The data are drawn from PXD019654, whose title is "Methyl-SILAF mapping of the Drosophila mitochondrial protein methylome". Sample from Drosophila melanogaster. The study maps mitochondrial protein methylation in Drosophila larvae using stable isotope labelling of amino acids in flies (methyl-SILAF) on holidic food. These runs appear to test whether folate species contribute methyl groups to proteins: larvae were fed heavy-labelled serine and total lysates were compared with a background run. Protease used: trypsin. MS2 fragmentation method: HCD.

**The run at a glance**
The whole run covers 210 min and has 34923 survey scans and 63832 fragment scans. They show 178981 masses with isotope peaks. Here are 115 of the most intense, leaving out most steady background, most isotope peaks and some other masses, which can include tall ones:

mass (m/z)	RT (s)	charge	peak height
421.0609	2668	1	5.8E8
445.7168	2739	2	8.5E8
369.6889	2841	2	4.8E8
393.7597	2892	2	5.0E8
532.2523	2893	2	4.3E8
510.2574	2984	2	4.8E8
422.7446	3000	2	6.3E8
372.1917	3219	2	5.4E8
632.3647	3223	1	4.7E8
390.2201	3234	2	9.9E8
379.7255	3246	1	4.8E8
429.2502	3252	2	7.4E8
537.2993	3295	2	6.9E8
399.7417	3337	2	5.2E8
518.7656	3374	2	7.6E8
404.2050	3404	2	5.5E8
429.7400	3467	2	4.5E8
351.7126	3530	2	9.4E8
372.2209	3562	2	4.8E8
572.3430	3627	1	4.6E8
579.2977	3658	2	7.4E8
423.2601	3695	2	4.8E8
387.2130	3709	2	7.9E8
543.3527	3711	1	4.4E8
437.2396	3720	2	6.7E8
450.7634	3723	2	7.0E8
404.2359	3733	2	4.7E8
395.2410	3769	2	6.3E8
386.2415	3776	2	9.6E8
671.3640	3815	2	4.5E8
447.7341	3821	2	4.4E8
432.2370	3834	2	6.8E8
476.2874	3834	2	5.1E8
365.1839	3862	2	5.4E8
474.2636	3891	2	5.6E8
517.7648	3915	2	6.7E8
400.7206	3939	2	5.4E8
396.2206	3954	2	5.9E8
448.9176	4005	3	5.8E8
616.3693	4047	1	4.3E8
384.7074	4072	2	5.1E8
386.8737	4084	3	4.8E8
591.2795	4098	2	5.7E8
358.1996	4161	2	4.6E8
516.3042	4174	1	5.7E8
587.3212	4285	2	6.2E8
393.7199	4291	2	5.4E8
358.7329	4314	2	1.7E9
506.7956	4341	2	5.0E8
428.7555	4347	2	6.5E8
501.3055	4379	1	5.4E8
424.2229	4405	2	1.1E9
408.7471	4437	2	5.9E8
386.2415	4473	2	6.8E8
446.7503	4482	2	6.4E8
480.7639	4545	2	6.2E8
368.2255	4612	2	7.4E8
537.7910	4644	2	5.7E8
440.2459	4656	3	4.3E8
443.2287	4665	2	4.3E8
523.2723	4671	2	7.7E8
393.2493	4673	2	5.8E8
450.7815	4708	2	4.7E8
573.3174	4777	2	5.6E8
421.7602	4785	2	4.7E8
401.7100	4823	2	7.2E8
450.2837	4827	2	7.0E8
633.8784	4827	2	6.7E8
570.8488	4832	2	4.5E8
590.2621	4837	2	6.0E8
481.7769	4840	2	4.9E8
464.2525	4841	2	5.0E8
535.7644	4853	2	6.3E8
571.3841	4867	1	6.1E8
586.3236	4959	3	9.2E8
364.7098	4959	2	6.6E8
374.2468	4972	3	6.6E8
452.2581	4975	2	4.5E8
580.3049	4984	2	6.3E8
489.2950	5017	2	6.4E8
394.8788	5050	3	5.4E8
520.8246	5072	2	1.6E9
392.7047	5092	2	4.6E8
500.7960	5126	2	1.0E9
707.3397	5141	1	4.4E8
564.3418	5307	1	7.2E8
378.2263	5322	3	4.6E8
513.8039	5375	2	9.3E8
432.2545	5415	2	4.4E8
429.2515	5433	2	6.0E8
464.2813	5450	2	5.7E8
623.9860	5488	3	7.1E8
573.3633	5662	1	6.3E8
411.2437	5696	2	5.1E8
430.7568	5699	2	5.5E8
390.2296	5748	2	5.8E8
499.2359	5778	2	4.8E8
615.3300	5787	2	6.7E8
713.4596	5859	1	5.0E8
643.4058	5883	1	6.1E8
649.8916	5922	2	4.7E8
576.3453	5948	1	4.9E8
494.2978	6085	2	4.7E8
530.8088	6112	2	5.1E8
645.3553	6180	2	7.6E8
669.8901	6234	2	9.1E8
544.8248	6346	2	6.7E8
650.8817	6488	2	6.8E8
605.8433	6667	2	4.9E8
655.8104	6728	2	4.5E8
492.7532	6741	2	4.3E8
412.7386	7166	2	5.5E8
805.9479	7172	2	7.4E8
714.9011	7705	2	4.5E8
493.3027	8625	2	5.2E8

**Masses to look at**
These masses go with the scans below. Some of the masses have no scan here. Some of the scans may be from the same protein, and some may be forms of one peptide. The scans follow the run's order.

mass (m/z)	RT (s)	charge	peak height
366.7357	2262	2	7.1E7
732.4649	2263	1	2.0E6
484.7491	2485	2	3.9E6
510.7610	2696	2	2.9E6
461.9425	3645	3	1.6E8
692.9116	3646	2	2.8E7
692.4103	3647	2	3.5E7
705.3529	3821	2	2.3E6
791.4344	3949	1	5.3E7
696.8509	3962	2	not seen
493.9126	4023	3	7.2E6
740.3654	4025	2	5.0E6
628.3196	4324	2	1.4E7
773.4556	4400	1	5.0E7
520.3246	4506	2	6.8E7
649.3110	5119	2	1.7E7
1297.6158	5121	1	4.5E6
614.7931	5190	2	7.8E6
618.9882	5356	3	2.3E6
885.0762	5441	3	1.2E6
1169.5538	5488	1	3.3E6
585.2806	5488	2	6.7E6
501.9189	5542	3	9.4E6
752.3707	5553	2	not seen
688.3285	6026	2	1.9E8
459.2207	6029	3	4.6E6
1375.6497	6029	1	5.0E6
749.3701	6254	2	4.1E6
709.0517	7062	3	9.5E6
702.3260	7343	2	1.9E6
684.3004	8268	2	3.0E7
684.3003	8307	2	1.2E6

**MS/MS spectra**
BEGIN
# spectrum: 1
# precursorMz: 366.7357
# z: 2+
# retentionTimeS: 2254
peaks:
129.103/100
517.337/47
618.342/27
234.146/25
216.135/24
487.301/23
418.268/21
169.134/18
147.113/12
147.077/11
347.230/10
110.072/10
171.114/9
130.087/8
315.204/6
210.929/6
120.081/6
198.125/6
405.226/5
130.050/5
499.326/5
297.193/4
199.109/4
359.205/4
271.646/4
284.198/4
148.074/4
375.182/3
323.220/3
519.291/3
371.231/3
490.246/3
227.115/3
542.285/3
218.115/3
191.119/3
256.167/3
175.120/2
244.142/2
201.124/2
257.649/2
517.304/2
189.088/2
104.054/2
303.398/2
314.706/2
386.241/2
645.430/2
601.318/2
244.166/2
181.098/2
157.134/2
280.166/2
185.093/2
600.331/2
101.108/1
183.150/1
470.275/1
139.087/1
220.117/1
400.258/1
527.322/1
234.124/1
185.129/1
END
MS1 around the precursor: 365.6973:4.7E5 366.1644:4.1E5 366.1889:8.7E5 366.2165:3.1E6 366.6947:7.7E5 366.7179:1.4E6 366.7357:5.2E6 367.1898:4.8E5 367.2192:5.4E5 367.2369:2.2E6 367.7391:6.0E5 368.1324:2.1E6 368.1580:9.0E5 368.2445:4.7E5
Assigned peaks: 147.113: y1, 234.146: y2, 347.230: y3, 418.268: y4, 517.337: y5, 645.430: y6, 323.220: y6(2+), 216.135: b2, 315.204: b3, 386.241: b4, 499.326: b5, 129.103: y1-H2O, 130.087: y1-NH3, 400.258: y4-H2O, 201.124: y4-NH3(2+), 314.706: y6-NH3(2+), 198.125: b2-H2O, 199.109: b2-NH3, 297.193: b3-H2O, 284.198: int. VAL, 371.231: int. VALS, 101.108: Imm-K
Rank 1: SKVALSK
Confidence: very strong, 99%
From: Aconitate hydratase, mitochondrial (mAcon1, Q9VIE8)

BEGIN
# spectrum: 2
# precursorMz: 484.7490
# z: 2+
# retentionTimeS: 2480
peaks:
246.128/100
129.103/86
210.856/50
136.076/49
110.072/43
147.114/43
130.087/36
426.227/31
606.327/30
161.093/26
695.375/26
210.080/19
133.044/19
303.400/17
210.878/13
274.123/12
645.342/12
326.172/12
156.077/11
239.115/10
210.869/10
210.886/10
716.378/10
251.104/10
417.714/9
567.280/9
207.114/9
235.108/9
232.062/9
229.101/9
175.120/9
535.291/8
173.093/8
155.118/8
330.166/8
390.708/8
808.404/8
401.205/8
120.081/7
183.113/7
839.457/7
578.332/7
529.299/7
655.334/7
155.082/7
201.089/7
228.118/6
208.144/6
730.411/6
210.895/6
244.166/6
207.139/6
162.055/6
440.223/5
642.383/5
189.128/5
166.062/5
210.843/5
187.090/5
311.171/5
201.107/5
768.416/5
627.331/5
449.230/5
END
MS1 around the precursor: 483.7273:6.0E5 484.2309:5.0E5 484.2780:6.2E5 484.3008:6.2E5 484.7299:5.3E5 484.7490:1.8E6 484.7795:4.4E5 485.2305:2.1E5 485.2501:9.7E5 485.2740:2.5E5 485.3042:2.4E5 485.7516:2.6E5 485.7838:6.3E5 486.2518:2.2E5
Assigned peaks: 161.093: y2, 567.280: y5, 695.375: y6, 274.123: b2, 645.342: b5, 808.404: b6, 440.223: b7(2+), 627.331: b5-H2O, 133.044: a1, 246.128: a2, 535.291: int. KKDY, 136.076: Imm-Y
Rank 1: C(cam)IKKDYAA
Confidence: very strong, 98%
From: Short/branched chain specific acyl-CoA dehydrogenase, mitochondrial (GH07925p, Q9VVU1)

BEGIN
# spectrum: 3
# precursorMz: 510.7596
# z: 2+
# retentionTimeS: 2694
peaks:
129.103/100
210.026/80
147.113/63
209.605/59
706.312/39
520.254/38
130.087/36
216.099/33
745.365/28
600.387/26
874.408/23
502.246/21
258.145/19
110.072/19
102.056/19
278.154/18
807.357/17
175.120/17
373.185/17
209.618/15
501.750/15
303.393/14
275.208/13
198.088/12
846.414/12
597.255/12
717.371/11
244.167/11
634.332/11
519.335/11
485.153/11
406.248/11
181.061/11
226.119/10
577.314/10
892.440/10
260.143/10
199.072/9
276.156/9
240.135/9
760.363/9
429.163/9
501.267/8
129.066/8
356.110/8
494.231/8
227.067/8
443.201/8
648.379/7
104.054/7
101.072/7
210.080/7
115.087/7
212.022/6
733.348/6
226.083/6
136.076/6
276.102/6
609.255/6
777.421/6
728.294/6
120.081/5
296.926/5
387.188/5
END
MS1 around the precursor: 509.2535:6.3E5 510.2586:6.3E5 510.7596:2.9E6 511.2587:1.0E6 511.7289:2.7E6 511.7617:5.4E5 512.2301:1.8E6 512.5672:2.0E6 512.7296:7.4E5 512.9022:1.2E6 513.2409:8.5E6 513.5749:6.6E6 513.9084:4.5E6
Assigned peaks: 147.113: y1, 276.156: y2, 501.267: y4, 373.185: b3, 520.254: b4, 745.365: b6, 874.408: b7, 129.103: y1-H2O, 130.087: y1-NH3, 258.145: y2-H2O, 387.188: y3-NH3, 717.371: a6, 846.414: a7, 502.246: p-NH3(2+), 101.072: Imm-Q, 102.056: Imm-E, 120.081: Imm-F
Rank 1: TRDFPQEK
Confidence: strong, 95%
From: Short/branched chain specific acyl-CoA dehydrogenase, mitochondrial (GH07925p, Q9VVU1)

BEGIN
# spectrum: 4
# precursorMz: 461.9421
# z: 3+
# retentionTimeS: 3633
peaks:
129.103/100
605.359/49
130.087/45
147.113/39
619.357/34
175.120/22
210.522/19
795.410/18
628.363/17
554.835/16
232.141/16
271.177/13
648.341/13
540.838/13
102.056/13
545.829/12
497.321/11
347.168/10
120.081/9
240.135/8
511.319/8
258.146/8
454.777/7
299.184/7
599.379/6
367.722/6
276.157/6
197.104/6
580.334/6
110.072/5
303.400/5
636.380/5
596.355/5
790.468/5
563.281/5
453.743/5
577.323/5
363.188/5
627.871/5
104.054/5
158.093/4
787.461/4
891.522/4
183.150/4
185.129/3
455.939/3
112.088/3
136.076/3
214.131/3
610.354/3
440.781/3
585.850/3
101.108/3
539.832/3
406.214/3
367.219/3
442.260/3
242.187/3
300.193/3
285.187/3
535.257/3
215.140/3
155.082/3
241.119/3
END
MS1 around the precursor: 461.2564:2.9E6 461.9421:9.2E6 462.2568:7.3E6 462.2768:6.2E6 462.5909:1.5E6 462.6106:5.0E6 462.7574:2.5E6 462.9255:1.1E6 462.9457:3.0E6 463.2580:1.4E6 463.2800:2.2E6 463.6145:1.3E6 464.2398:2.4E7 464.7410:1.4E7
Assigned peaks: 147.113: y1, 276.157: y2, 363.188: y3, 577.323: y5, 787.461: y7, 585.850: y10(2+), 214.131: b2, 299.184: b5(2+), 454.777: b8(2+), 511.319: b9(2+), 554.835: b10(2+), 619.357: b11(2+), 129.103: y1-H2O, 130.087: y1-NH3, 258.146: y2-H2O, 197.104: b2-NH3, 580.334: b5-NH3, 790.468: b7-NH3, 891.522: b8-NH3, 545.829: b10-H2O(2+), 610.354: b11-H2O(2+), 455.939: p-H2O(3+), 101.108: Imm-K, 102.056: Imm-E, 112.088: Imm-R-NH3
Rank 1: GRLNRPLTLSEK
Confidence: very strong, 99%
From: Aconitate hydratase, mitochondrial (mAcon1, Q9VIE8)

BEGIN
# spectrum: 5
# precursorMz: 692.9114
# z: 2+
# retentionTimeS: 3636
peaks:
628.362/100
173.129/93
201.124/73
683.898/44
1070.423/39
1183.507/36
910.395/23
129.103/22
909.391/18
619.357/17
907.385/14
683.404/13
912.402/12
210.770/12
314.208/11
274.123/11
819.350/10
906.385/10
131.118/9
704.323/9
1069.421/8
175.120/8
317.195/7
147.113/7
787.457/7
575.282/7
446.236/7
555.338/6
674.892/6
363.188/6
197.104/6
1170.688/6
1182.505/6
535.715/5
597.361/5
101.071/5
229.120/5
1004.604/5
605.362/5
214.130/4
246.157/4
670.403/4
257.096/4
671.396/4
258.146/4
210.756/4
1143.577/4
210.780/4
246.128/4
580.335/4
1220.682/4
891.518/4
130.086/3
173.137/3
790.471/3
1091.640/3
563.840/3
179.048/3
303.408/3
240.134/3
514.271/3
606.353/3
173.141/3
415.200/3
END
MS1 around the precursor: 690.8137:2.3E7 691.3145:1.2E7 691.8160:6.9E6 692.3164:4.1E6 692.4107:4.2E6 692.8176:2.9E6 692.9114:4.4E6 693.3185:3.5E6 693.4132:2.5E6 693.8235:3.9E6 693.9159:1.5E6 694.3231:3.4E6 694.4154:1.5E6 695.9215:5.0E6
Assigned peaks: 147.113: y1, 363.188: y3, 787.457: y7, 1170.688: y10, 214.130: b2, 597.361: b5, 619.357: b11(2+), 129.103: y1-H2O, 130.086: y1-NH3, 258.146: y2-H2O, 197.104: b2-NH3, 580.335: b5-NH3, 790.471: b7-NH3, 891.518: b8-NH3, 1004.604: b9-NH3, 1091.640: b10-NH3, 1220.682: b11-NH3, 683.404: p-H2O(2+), 683.898: p-NH3(2+)
Rank 1: GRLNRPLTLSEK as its M+1 isotope
Confidence: moderate, 80%
From: Aconitate hydratase, mitochondrial (mAcon1, Q9VIE8), if the peptide is right

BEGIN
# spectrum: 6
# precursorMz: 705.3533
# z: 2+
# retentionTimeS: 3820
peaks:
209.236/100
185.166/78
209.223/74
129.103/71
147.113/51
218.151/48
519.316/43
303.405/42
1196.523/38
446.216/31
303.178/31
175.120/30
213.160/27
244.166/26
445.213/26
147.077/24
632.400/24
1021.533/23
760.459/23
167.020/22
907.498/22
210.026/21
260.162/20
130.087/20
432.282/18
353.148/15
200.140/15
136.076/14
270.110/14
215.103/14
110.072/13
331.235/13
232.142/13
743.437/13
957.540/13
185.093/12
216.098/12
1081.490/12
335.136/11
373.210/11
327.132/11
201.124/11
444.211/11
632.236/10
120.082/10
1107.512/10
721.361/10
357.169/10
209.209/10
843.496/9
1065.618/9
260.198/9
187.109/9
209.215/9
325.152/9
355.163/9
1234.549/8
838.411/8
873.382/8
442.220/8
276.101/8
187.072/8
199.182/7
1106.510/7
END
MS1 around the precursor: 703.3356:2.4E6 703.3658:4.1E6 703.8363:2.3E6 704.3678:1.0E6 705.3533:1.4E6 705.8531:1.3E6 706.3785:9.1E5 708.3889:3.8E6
Assigned peaks: 147.113: y1, 218.151: y2, 331.235: y3, 432.282: y4, 519.316: y5, 632.400: y6, 760.459: y7, 907.498: y8, 1021.533: y9, 187.072: b2, 129.103: y1-H2O, 130.087: y1-NH3, 200.140: y2-H2O, 201.124: y2-NH3, 743.437: y7-NH3, 843.496: y8-CH4SO, 957.540: y9-CH4SO, 270.110: b3-H2O, 632.236: b6-H2O, 873.382: b8-H2O, 373.210: int. STIA
Rank 1: EGTTNM(ox)QLSTIAK
Confidence: very strong, 99%
From: Short/branched chain specific acyl-CoA dehydrogenase, mitochondrial (GH07925p, Q9VVU1)

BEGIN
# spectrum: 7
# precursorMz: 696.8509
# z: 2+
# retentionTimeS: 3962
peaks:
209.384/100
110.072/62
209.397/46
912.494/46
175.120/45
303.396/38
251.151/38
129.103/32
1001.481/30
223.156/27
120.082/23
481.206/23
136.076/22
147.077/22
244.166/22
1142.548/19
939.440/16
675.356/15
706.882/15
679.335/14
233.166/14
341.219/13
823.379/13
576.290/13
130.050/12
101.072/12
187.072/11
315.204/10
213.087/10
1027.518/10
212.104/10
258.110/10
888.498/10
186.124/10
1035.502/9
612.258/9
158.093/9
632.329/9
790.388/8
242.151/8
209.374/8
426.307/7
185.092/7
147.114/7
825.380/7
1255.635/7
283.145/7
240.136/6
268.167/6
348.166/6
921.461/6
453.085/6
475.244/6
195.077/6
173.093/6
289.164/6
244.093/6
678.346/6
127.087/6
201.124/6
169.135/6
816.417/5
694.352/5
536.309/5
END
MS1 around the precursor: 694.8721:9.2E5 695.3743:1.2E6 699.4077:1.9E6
Assigned peaks: 175.120: y1, 912.494: y8, 1027.518: y9, 1142.548: y10, 1255.635: y11, 251.151: b2, 481.206: b4, 158.093: y1-NH3, 348.166: b3-H2O, 223.156: a2, 101.072: Imm-Q, 110.072: Imm-H
Rank 1: HLDDPANQDIVR
Confidence: strong, 90%
From: Aconitate hydratase, mitochondrial (mAcon1, Q9VIE8)

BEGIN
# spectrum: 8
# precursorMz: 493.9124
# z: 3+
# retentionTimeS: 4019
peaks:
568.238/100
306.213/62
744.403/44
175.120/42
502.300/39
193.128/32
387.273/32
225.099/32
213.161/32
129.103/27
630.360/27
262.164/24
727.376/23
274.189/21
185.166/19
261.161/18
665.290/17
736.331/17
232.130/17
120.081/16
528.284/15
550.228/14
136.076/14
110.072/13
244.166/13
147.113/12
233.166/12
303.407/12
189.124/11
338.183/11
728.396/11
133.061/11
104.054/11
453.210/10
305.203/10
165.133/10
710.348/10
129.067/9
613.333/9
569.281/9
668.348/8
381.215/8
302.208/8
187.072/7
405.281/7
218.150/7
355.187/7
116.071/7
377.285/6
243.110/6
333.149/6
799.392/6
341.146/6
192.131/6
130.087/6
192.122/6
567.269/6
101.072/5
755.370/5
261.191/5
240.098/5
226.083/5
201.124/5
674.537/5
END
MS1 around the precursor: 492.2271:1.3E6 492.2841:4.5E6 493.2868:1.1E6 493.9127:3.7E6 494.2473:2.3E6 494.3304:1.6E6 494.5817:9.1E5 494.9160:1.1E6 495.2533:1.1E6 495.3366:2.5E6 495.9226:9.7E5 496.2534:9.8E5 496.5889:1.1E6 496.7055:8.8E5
Compared with scan 7, this peptide measures about 87.03 Da heavier. Shared peaks include that scan's y1. Moved by the same mass: scan 7's b2 to 338.183 (b3 here), b4 to 568.238 (b5 here).
Assigned peaks: 175.120: y1, 274.189: y2, 387.273: y3, 502.300: y4, 630.360: y5, 744.403: y6, 225.099: b2, 338.183: b3, 453.210: b4, 568.238: b5, 665.290: b6, 333.149: b6(2+), 736.331: b7, 613.333: y5-NH3, 727.376: y6-NH3, 550.228: b5-H2O, 185.166: int. IV-CO, 213.161: int. IV, 243.110: int. NQ, 101.072: Imm-Q, 110.072: Imm-H
Rank 1: SHLDDPANQDIVR
Confidence: very strong, 99%
From: Aconitate hydratase, mitochondrial (mAcon1, Q9VIE8)

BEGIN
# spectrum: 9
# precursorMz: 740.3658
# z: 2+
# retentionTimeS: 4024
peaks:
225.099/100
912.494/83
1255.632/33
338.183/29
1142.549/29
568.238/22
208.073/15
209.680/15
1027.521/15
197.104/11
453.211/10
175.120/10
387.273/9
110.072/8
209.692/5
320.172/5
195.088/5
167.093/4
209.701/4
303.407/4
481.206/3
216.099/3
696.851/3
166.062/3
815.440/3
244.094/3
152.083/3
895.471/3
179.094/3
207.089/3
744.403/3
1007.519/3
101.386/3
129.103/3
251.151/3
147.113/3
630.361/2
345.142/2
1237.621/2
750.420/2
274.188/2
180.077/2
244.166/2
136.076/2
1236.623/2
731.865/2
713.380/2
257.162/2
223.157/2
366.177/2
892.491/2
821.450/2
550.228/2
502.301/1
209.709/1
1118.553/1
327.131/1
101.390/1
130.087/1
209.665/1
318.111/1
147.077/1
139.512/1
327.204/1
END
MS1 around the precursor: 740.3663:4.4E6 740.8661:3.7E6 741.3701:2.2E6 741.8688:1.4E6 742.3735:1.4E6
The same neutral mass as scan 8, in a different charge state and at about the same time. Shared peaks include that scan's b4, b5, y1, y2, y3, y4, y5 and y6.
Assigned peaks: 175.120: y1, 274.188: y2, 387.273: y3, 502.301: y4, 630.361: y5, 744.403: y6, 815.440: y7, 912.494: y8, 1027.521: y9, 1142.549: y10, 1255.632: y11, 696.851: y12(2+), 225.099: b2, 338.183: b3, 453.211: b4, 568.238: b5, 257.162: y2-NH3, 895.471: y8-NH3, 1237.621: y11-H2O, 207.089: b2-H2O, 320.172: b3-H2O, 550.228: b5-H2O, 481.206: b9-NH3(2+), 197.104: a2, 216.099: int. QD-CO, 223.157: int. HL-CO, 244.094: int. QD, 251.151: int. HL, 366.177: int. HLD, 110.072: Imm-H
Rank 1: SHLDDPANQDIVR
Confidence: very strong, 99%
From: Aconitate hydratase, mitochondrial (mAcon1, Q9VIE8)

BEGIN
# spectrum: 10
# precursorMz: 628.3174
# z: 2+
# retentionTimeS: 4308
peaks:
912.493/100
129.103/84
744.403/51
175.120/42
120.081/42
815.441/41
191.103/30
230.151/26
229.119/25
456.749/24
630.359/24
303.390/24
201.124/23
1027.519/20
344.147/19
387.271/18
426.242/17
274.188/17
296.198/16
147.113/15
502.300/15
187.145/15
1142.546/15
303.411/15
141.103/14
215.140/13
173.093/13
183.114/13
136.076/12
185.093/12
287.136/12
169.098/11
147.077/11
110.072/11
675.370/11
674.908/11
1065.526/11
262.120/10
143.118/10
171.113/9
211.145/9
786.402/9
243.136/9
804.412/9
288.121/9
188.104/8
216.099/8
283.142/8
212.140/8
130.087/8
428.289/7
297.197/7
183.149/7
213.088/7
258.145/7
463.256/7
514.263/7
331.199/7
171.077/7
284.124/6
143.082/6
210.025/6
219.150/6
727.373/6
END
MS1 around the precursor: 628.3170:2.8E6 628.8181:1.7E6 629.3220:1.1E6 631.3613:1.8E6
Relative to scan 7, the neutral mass is about 137.07 Da lighter. The peaks in common include that scan's y1, y8, y9 and y10. Moved by the same mass: scan 7's b4 to 344.147 (b3 here).
Assigned peaks: 175.120: y1, 274.188: y2, 387.271: y3, 502.300: y4, 630.359: y5, 744.403: y6, 815.441: y7, 912.493: y8, 456.749: y8(2+), 1027.519: y9, 514.263: y9(2+), 1142.546: y10, 229.119: b2, 344.147: b3, 727.373: y6-NH3, 201.124: a2, 141.103: int. PA-CO, 169.098: int. PA, 185.093: int. DP-CO, 213.088: int. DP, 283.142: int. PAN, 284.124: int. DPA
Rank 1: LDDPANQDIVR
Confidence: very strong, 99%
From: Aconitate hydratase, mitochondrial (mAcon1, Q9VIE8)

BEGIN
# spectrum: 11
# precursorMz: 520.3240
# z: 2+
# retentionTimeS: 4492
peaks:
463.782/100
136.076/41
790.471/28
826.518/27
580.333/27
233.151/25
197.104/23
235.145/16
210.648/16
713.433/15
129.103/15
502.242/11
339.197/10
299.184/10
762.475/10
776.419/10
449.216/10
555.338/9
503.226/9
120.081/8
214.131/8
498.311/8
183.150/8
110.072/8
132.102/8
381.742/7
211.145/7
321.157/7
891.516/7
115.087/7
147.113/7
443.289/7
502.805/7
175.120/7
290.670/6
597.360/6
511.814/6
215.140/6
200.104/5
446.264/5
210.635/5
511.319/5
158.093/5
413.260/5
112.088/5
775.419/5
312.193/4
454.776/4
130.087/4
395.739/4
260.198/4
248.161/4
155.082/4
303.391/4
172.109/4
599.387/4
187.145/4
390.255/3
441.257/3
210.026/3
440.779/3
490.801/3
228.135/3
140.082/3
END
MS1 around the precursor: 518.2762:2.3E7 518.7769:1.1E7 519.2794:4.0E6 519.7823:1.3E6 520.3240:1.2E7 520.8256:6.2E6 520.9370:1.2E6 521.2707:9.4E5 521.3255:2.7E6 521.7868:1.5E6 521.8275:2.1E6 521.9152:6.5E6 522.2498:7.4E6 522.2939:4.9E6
Against scan 4, the neutral mass is about 344.17 Da lighter. The peaks in common include scan 4's b2, b5(2+) and b8(2+). Moved by the same mass: scan 4's y5 to 233.151 (y2 here), y7 to 443.289 (y4 here).
Assigned peaks: 132.102: y1, 233.151: y2, 443.289: y4, 599.387: y5, 713.433: y6, 826.518: y7, 214.131: b2, 441.257: b4, 597.360: b5, 299.184: b5(2+), 454.776: b8(2+), 215.140: y2-H2O, 197.104: b2-NH3, 580.333: b5-NH3, 290.670: b5-NH3(2+), 339.197: b6-NH3(2+), 790.471: b7-NH3, 395.739: b7-NH3(2+), 891.516: b8-NH3, 446.264: b8-NH3(2+), 511.319: p-H2O(2+), 511.814: p-NH3(2+), 312.193: int. PLT, 112.088: Imm-R-NH3
Rank 1: GRLNRPLTL
Confidence: very strong, 99%
From: Aconitate hydratase, mitochondrial (mAcon1, Q9VIE8)

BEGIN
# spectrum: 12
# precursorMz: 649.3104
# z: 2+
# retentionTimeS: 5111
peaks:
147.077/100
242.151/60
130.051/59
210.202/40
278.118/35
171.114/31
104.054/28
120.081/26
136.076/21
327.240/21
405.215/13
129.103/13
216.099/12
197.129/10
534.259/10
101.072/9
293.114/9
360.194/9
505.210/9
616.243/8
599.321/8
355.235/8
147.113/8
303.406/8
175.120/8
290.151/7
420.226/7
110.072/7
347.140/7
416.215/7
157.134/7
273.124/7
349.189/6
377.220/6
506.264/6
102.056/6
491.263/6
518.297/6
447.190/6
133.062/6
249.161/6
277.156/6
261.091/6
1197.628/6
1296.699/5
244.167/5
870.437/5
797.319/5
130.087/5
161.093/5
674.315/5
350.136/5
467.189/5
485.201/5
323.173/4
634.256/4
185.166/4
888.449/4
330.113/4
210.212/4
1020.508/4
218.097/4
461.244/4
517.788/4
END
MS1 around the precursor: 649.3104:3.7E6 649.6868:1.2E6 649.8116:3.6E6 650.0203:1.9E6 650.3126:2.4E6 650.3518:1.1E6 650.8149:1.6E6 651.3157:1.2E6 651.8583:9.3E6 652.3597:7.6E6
Assigned peaks: 147.077: y1, 278.118: y2, 171.114: b2, 242.151: b3, 355.235: b4, 518.297: b5, 1020.508: b10, 130.051: y1-NH3, 261.091: y2-NH3, 634.256: y6-NH3, 888.449: b9-H2O, 327.240: a4, 216.099: int. TN, 249.161: int. IY-CO, 277.156: int. IY, 293.114: int. YE, 347.140: int. TNM, 350.136: int. YEG, 405.215: int. GAIY, 101.072: Imm-Q, 102.056: Imm-E, 104.054: Imm-M, 136.076: Imm-Y
Rank 1: IGAIYEGTTNMQ
Confidence: very strong, 99%
From: Short/branched chain specific acyl-CoA dehydrogenase, mitochondrial (GH07925p, Q9VVU1)

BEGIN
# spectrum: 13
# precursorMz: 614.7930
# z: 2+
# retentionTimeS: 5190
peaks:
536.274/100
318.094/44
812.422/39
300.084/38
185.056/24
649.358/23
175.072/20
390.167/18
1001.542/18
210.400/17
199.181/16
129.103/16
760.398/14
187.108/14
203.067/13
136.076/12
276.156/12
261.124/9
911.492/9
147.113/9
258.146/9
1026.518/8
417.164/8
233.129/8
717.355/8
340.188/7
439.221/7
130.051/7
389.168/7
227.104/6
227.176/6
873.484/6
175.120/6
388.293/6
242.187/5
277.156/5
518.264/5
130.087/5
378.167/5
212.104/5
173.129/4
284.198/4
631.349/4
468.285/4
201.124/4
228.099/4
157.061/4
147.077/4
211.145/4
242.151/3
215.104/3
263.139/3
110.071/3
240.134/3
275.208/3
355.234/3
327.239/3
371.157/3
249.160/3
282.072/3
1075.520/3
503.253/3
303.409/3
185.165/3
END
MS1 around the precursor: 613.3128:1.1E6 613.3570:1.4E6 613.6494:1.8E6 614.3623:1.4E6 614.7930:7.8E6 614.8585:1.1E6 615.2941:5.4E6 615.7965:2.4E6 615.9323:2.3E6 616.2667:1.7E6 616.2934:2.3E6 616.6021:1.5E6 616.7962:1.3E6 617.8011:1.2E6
Assigned peaks: 147.113: y1, 276.156: y2, 439.221: y3, 536.274: y4, 649.358: y5, 812.422: y6, 911.492: y7, 1026.518: y8, 203.067: b2, 318.094: b3, 417.164: b4, 129.103: y1-H2O, 130.087: y1-NH3, 258.146: y2-H2O, 518.264: y4-H2O, 631.349: y5-H2O, 185.056: b2-H2O, 300.084: b3-H2O, 175.072: a2, 389.168: a4, 187.108: int. DV-CO, 211.145: int. LP, 215.104: int. DV, 233.129: int. PY-CO, 249.160: int. YL-CO, 261.124: int. PY, 263.139: int. VY, 277.156: int. YL, 378.167: int. DVY, 390.167: int. PYE, 503.253: int. LPYE, 136.076: Imm-Y
Rank 1: DSDVYLPYEK
Confidence: very strong, 99%
From: Aconitate hydratase, mitochondrial (mAcon1, Q9VIE8)

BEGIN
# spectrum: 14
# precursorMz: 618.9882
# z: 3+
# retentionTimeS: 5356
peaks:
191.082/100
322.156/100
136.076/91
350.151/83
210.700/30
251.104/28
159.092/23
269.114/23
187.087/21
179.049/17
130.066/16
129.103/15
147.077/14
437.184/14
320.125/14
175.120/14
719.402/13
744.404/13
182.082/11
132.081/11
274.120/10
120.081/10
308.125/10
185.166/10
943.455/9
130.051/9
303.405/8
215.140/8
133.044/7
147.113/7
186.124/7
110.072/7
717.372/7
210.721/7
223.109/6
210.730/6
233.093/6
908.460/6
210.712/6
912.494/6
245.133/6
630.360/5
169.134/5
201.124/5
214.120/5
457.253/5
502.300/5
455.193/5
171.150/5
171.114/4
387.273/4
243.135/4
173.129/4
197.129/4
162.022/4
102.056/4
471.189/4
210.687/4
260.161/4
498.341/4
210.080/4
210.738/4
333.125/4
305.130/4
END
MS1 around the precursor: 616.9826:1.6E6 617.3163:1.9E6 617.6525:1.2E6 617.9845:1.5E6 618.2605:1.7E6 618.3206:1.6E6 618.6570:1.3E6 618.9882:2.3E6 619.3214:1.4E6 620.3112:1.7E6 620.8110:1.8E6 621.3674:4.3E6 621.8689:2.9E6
Against scan 9, this peptide measures about 375.23 Da heavier. Shared peaks include scan 9's y1, y3, y4, y5, y6 and y8. Moved by the same mass: scan 9's b5 to 943.455 (b8 here).
Assigned peaks: 175.120: y1, 387.273: y3, 502.300: y4, 630.360: y5, 744.404: y6, 912.494: y8, 943.455: b8, 185.166: a2, 110.072: Imm-H, 136.076: Imm-Y
Rank 1: VLYSHLDDPANQDIVR
Confidence: strong, 90%
From: Aconitate hydratase, mitochondrial (mAcon1, Q9VIE8)

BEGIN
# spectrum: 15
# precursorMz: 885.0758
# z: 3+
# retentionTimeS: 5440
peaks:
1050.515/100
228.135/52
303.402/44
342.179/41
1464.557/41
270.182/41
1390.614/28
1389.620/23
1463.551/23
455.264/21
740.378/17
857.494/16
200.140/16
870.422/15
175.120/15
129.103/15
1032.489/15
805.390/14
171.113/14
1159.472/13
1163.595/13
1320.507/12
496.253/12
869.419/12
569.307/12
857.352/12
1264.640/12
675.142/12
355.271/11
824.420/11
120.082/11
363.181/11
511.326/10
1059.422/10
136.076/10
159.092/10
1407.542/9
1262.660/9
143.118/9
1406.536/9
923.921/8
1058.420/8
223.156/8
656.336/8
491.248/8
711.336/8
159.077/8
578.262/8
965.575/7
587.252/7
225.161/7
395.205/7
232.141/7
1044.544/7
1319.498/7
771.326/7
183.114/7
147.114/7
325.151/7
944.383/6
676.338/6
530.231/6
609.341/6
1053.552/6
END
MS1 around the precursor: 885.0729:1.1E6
Assigned peaks: 175.120: y1, 232.141: y2, 363.181: y3, 857.352: y7, 944.383: y8, 1058.420: y9, 1159.472: y10, 1319.498: y11, 1406.536: y12, 1463.551: y13, 136.076: Imm-Y, 1059.422: y9 M+1, 1407.542: y12 M+1
Rank 1: YPM(ox)EIKVSLIGSC(cam)TNSSYEDMGR
Confidence: strong, 90%
From: a variant or close relative of Aconitate hydratase, mitochondrial (mAcon1, Q9VIE8)

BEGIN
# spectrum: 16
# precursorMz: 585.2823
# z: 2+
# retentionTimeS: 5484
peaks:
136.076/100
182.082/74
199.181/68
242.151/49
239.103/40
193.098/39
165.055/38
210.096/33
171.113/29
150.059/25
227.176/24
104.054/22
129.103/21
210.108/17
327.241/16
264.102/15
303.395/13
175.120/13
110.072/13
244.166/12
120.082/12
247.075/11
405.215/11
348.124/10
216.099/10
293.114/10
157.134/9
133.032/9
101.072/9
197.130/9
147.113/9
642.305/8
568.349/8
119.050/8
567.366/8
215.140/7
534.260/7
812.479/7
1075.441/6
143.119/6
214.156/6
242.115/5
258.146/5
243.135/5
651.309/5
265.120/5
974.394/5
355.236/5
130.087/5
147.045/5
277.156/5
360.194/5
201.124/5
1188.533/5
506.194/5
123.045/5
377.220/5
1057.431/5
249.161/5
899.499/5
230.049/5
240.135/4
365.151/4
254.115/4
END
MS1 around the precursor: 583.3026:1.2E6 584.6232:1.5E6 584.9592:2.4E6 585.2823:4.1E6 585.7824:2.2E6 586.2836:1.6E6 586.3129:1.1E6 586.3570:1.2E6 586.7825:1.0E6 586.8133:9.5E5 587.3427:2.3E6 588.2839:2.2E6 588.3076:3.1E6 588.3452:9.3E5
Compared with scan 12, this peptide measures about 128.06 Da lighter. The peaks in common include scan 12's b2, b3 and b4. Shifted by that mass: scan 12's y2 to 150.059 (y1 here).
Assigned peaks: 150.059: y1, 264.102: y2, 365.151: y3, 171.113: b2, 242.151: b3, 355.236: b4, 247.075: y2-NH3, 348.124: y3-NH3, 506.194: y5-NH3, 143.119: a2, 214.156: a3, 327.241: a4, 405.215: int. GAIY, 104.054: Imm-M, 136.076: Imm-Y
Rank 1: IGAIYEGTTNM
Confidence: very strong, 99%
From: Short/branched chain specific acyl-CoA dehydrogenase, mitochondrial (GH07925p, Q9VVU1)

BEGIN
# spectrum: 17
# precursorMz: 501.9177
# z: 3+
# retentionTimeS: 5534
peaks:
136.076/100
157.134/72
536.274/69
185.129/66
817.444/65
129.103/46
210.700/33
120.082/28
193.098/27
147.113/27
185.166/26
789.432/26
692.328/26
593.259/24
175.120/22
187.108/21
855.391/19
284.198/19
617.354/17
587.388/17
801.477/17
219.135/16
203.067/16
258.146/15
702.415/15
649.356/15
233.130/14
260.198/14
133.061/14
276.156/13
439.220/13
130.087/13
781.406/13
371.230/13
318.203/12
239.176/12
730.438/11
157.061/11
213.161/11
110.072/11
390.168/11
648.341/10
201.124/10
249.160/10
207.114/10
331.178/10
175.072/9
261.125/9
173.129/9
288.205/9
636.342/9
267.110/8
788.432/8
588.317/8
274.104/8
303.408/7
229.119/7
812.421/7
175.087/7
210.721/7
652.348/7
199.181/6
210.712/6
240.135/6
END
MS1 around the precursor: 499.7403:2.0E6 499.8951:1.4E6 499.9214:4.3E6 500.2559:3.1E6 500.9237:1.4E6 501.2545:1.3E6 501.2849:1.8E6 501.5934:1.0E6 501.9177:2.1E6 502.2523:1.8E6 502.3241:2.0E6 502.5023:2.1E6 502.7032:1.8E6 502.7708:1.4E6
Compared with scan 13, this peptide measures about 275.16 Da heavier. Shared peaks include that scan's y1, y2, y3, y4, y5 and y6. Shifted by that mass: scan 13's b3 to 593.259 (b5 here), b4 to 692.328 (b6 here).
Assigned peaks: 147.113: y1, 276.156: y2, 439.220: y3, 536.274: y4, 649.356: y5, 812.421: y6, 593.259: b5, 692.328: b6, 855.391: b7, 129.103: y1-H2O, 130.087: y1-NH3, 258.146: y2-H2O, 390.168: int. PYE, 120.082: Imm-F, 136.076: Imm-Y
Rank 1: KFDSDVYLPYEK
Confidence: very strong, 99%
From: Aconitate hydratase, mitochondrial (mAcon1, Q9VIE8)

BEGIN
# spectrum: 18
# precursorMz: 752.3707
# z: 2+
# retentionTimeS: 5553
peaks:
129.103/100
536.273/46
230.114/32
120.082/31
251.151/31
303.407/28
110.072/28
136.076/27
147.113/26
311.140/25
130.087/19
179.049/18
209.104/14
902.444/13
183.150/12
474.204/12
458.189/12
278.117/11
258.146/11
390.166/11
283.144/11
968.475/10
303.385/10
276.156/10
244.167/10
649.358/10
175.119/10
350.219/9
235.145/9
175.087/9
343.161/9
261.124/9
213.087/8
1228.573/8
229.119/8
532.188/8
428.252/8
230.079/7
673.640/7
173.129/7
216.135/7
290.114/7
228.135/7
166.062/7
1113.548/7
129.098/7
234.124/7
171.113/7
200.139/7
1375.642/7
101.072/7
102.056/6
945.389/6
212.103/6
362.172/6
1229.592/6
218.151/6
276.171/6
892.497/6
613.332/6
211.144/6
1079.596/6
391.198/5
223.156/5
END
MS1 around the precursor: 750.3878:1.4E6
Same neutral mass as scan 17, at another charge and at about the same time. The peaks in common include scan 17's y1, y2, y4 and y5.
Assigned peaks: 147.113: y1, 276.156: y2, 536.273: y4, 649.358: y5, 1113.548: y9, 1375.642: y11, 276.171: b2, 391.198: b3, 968.475: b8, 129.103: y1-H2O, 130.087: y1-NH3, 258.146: y2-H2O, 390.166: int. PYE, 102.056: Imm-E, 120.082: Imm-F, 136.076: Imm-Y
Rank 1: KFDSDVYLPYEK
Confidence: strong, 90%
From: Aconitate hydratase, mitochondrial (mAcon1, Q9VIE8)

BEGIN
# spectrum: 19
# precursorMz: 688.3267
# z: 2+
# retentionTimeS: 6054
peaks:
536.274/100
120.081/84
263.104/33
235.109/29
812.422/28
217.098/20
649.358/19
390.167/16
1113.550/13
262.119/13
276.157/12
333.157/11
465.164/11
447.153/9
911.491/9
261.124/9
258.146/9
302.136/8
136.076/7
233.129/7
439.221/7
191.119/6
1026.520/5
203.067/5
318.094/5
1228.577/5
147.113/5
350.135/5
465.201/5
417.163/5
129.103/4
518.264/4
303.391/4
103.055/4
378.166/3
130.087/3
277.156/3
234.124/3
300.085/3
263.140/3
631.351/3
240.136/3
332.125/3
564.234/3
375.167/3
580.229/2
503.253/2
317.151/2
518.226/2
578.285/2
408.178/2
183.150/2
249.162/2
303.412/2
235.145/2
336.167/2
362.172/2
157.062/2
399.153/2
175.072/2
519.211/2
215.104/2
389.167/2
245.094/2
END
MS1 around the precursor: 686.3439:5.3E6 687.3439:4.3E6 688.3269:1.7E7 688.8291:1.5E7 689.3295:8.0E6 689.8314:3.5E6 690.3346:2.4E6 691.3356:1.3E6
Against scan 18, this peptide measures about 128.09 Da lighter. Shared peaks include scan 18's y1, y2, y4, y5 and y9. Shifted by that mass: scan 18's b3 to 263.104 (b2 here).
Assigned peaks: 147.113: y1, 276.157: y2, 439.221: y3, 536.274: y4, 649.358: y5, 812.422: y6, 911.491: y7, 1026.520: y8, 1113.550: y9, 1228.577: y10, 263.104: b2, 350.135: b3, 465.164: b4, 564.234: b5, 129.103: y1-H2O, 130.087: y1-NH3, 258.146: y2-H2O, 518.264: y4-H2O, 631.351: y5-H2O, 245.094: b2-H2O, 332.125: b3-H2O, 447.153: b4-H2O, 235.109: a2, 175.072: int. DS-CO, 203.067: int. DS, 215.104: int. DV, 233.129: int. PY-CO, 235.145: int. VY-CO, 249.162: int. YL-CO, 261.124: int. PY, 263.140: int. VY, 277.156: int. YL, 300.085: int. DSD-H2O, 302.136: int. SDV, 318.094: int. DSD, 378.166: int. DVY, 390.167: int. PYE, 417.163: int. DSDV, 465.201: int. SDVY, 503.253: int. LPYE, 120.081: Imm-F, 136.076: Imm-Y
Rank 1: FDSDVYLPYEK
Confidence: very strong, 99%
From: Aconitate hydratase, mitochondrial (mAcon1, Q9VIE8)

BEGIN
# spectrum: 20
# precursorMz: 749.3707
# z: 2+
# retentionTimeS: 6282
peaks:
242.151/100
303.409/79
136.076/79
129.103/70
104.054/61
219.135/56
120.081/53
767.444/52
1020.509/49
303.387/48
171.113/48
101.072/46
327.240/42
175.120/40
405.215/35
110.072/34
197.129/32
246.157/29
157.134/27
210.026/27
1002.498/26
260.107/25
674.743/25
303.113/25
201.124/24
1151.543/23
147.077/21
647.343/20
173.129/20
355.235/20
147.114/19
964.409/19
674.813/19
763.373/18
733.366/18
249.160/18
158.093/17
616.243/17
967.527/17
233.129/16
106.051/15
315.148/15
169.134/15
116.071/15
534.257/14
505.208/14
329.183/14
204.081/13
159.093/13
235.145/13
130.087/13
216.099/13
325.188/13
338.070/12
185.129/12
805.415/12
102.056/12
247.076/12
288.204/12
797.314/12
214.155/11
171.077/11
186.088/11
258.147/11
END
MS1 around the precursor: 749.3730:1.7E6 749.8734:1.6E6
Against scan 12, this peptide measures about 200.12 Da heavier. The peaks in common include that scan's b2, b3, b4 and b10.
Assigned peaks: 106.051: y1, 219.135: y2, 171.113: b2, 242.151: b3, 355.235: b4, 647.343: b6, 805.415: b8, 1020.509: b10, 1151.543: b11, 201.124: y2-H2O, 329.183: y3-H2O, 1002.498: b10-H2O, 214.155: a3, 327.240: a4, 405.215: int. GAIY, 101.072: Imm-Q, 102.056: Imm-E, 104.054: Imm-M, 136.076: Imm-Y
Rank 1: IGAIYEGTTNMQLS
Confidence: very strong, 99%
From: Short/branched chain specific acyl-CoA dehydrogenase, mitochondrial (GH07925p, Q9VVU1)

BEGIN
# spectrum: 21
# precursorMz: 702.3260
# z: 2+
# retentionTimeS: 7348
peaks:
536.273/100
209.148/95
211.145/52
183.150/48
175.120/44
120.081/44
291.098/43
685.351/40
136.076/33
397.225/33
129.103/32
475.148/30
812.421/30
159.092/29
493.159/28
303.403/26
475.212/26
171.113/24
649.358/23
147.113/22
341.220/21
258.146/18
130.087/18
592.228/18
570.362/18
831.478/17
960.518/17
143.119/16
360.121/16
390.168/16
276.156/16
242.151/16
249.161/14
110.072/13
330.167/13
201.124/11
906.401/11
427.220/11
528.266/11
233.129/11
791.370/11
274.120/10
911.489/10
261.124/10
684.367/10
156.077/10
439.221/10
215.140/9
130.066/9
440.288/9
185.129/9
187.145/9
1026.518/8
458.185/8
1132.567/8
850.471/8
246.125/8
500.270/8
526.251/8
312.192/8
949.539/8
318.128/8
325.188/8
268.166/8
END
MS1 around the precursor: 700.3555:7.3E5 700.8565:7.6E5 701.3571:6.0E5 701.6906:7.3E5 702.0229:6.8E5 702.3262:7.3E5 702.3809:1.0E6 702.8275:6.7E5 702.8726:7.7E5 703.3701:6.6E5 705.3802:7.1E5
Compared with scan 19, this peptide measures about 28.00 Da heavier. Recurring here: scan 19's y1, y2, y3, y4, y5, y6, y7 and y8. Moved by the same mass: scan 19's b2 to 291.098, b4 to 493.159, b5 to 592.228.
Assigned peaks: 147.113: y1, 276.156: y2, 439.221: y3, 536.273: y4, 649.358: y5, 812.421: y6, 911.489: y7, 1026.518: y8, 291.098: b2, 493.159: b4, 592.228: b5, 129.103: y1-H2O, 130.087: y1-NH3, 258.146: y2-H2O, 360.121: b3-H2O, 475.148: b4-H2O, 390.168: int. PYE, 120.081: Imm-F, 136.076: Imm-Y
Rank 1: (fo)-FDSDVYLPYEK
Confidence: strong, 90%
From: Aconitate hydratase, mitochondrial (mAcon1, Q9VIE8)

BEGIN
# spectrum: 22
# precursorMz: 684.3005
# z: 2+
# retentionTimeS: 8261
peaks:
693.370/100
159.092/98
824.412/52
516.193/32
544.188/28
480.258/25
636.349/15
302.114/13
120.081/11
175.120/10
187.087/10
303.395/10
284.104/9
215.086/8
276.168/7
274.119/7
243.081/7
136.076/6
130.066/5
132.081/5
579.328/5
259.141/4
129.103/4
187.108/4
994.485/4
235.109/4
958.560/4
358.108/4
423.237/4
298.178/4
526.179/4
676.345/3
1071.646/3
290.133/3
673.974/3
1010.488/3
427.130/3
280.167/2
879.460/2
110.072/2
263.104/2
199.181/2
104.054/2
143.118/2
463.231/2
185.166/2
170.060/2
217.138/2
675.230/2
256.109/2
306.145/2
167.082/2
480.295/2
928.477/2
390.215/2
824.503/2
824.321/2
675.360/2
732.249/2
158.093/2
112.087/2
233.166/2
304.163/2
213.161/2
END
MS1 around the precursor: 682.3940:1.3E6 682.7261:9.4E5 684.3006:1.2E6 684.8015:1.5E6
Assigned peaks: 175.120: y1, 276.168: y2, 423.237: y3, 480.258: y4, 579.328: y5, 636.349: y6, 693.370: y7, 824.412: y8, 1010.488: y9, 243.081: b2, 358.108: b3, 544.188: b4, 675.230: b5, 732.249: b6, 158.093: y1-NH3, 259.141: y2-NH3, 463.231: y4-NH3, 675.360: y7-H2O, 676.345: y7-NH3, 526.179: b4-H2O, 215.086: a2, 516.193: a4, 274.119: int. DW-CO, 302.114: int. DW, 306.145: int. GFT, 104.054: Imm-M, 112.087: Imm-R-NH3, 120.081: Imm-F, 159.092: Imm-W
Rank 1: C(pyrocam)VDWMGGVGFTR
Confidence: moderate, 75%
From: Short/branched chain specific acyl-CoA dehydrogenase, mitochondrial (GH07925p, Q9VVU1), if the peptide is right

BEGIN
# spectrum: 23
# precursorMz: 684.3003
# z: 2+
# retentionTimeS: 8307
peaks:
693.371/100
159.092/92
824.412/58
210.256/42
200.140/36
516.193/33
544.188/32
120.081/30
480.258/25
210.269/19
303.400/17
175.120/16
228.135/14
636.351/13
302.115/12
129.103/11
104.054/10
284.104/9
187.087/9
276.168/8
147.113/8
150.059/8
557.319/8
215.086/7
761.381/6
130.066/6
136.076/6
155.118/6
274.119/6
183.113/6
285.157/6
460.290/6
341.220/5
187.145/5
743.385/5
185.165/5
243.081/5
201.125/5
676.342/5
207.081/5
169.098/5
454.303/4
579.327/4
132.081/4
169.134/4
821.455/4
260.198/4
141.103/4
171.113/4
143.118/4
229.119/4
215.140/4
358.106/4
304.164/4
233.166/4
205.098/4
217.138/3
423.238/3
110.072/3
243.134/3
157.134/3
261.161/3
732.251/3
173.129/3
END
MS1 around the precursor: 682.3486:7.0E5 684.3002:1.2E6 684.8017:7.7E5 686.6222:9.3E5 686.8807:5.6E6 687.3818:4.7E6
Assigned peaks: 175.120: y1, 276.168: y2, 423.238: y3, 480.258: y4, 579.327: y5, 636.351: y6, 693.371: y7, 824.412: y8, 243.081: b2, 358.106: b3, 544.188: b4, 732.251: b6, 676.342: y7-NH3, 215.086: a2, 516.193: a4, 205.098: int. GF, 274.119: int. DW-CO, 302.115: int. DW, 104.054: Imm-M, 120.081: Imm-F, 159.092: Imm-W
Rank 1: C(pyrocam)VDWMGGVGFTR
Confidence: moderate, 75%
From: Short/branched chain specific acyl-CoA dehydrogenase, mitochondrial (GH07925p, Q9VVU1), if the peptide is right

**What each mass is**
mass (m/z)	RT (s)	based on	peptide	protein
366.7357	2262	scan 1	SKVALSK	mAcon1
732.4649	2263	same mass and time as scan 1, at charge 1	SKVALSK	mAcon1
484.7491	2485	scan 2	C(cam)IKKDYAA	Short/branched chain specific acyl-CoA dehydrogenase, mitochondrial (Q9VVU1)
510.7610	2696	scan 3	TRDFPQEK	Short/branched chain specific acyl-CoA dehydrogenase, mitochondrial (Q9VVU1)
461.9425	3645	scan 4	GRLNRPLTLSEK	mAcon1
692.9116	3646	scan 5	GRLNRPLTLSEK as its M+1 isotope (uncertain)	mAcon1, if the peptide is right
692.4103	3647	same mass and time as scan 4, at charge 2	GRLNRPLTLSEK	mAcon1
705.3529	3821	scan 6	EGTTNM(ox)QLSTIAK	Short/branched chain specific acyl-CoA dehydrogenase, mitochondrial (Q9VVU1)
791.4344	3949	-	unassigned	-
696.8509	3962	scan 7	HLDDPANQDIVR	mAcon1
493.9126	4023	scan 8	SHLDDPANQDIVR	mAcon1
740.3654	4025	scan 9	SHLDDPANQDIVR	mAcon1
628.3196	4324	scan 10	LDDPANQDIVR	mAcon1
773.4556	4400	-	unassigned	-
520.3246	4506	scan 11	GRLNRPLTL	mAcon1
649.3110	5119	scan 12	IGAIYEGTTNMQ	Short/branched chain specific acyl-CoA dehydrogenase, mitochondrial (Q9VVU1)
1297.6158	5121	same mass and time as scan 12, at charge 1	IGAIYEGTTNMQ	Short/branched chain specific acyl-CoA dehydrogenase, mitochondrial (Q9VVU1)
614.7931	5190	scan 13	DSDVYLPYEK	mAcon1
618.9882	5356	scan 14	VLYSHLDDPANQDIVR	mAcon1
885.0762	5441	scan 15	YPM(ox)EIKVSLIGSC(cam)TNSSYEDMGR	a variant or close relative of mAcon1
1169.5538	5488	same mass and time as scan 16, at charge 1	IGAIYEGTTNM	Short/branched chain specific acyl-CoA dehydrogenase, mitochondrial (Q9VVU1)
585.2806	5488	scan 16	IGAIYEGTTNM	Short/branched chain specific acyl-CoA dehydrogenase, mitochondrial (Q9VVU1)
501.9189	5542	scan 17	KFDSDVYLPYEK	mAcon1
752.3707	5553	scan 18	KFDSDVYLPYEK	mAcon1
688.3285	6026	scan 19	FDSDVYLPYEK	mAcon1
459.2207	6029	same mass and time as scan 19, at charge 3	FDSDVYLPYEK	mAcon1
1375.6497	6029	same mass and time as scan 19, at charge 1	FDSDVYLPYEK	mAcon1
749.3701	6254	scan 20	IGAIYEGTTNMQLS	Short/branched chain specific acyl-CoA dehydrogenase, mitochondrial (Q9VVU1)
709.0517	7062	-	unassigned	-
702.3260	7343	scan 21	(fo)-FDSDVYLPYEK	mAcon1
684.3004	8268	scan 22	C(pyrocam)VDWMGGVGFTR (uncertain)	Short/branched chain specific acyl-CoA dehydrogenase, mitochondrial (Q9VVU1), if the peptide is right
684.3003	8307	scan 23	C(pyrocam)VDWMGGVGFTR (uncertain)	Short/branched chain specific acyl-CoA dehydrogenase, mitochondrial (Q9VVU1), if the peptide is right

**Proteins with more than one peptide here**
- Scans 1, 4, 7, 8, 9, 10, 11, 13, 14, 15, 17, 18, 19 and 21: 11 peptides of Aconitate hydratase, mitochondrial (mAcon1, Q9VIE8) or of its close relatives. Scan 5 may belong here too.
- Scans 2, 3, 6, 12, 16 and 20: 6 peptides of Short/branched chain specific acyl-CoA dehydrogenase, mitochondrial (GH07925p, Q9VVU1). These scans cover residues 375-382 and 389-414 of its 414 residues. Scans 22 and 23 may belong here too.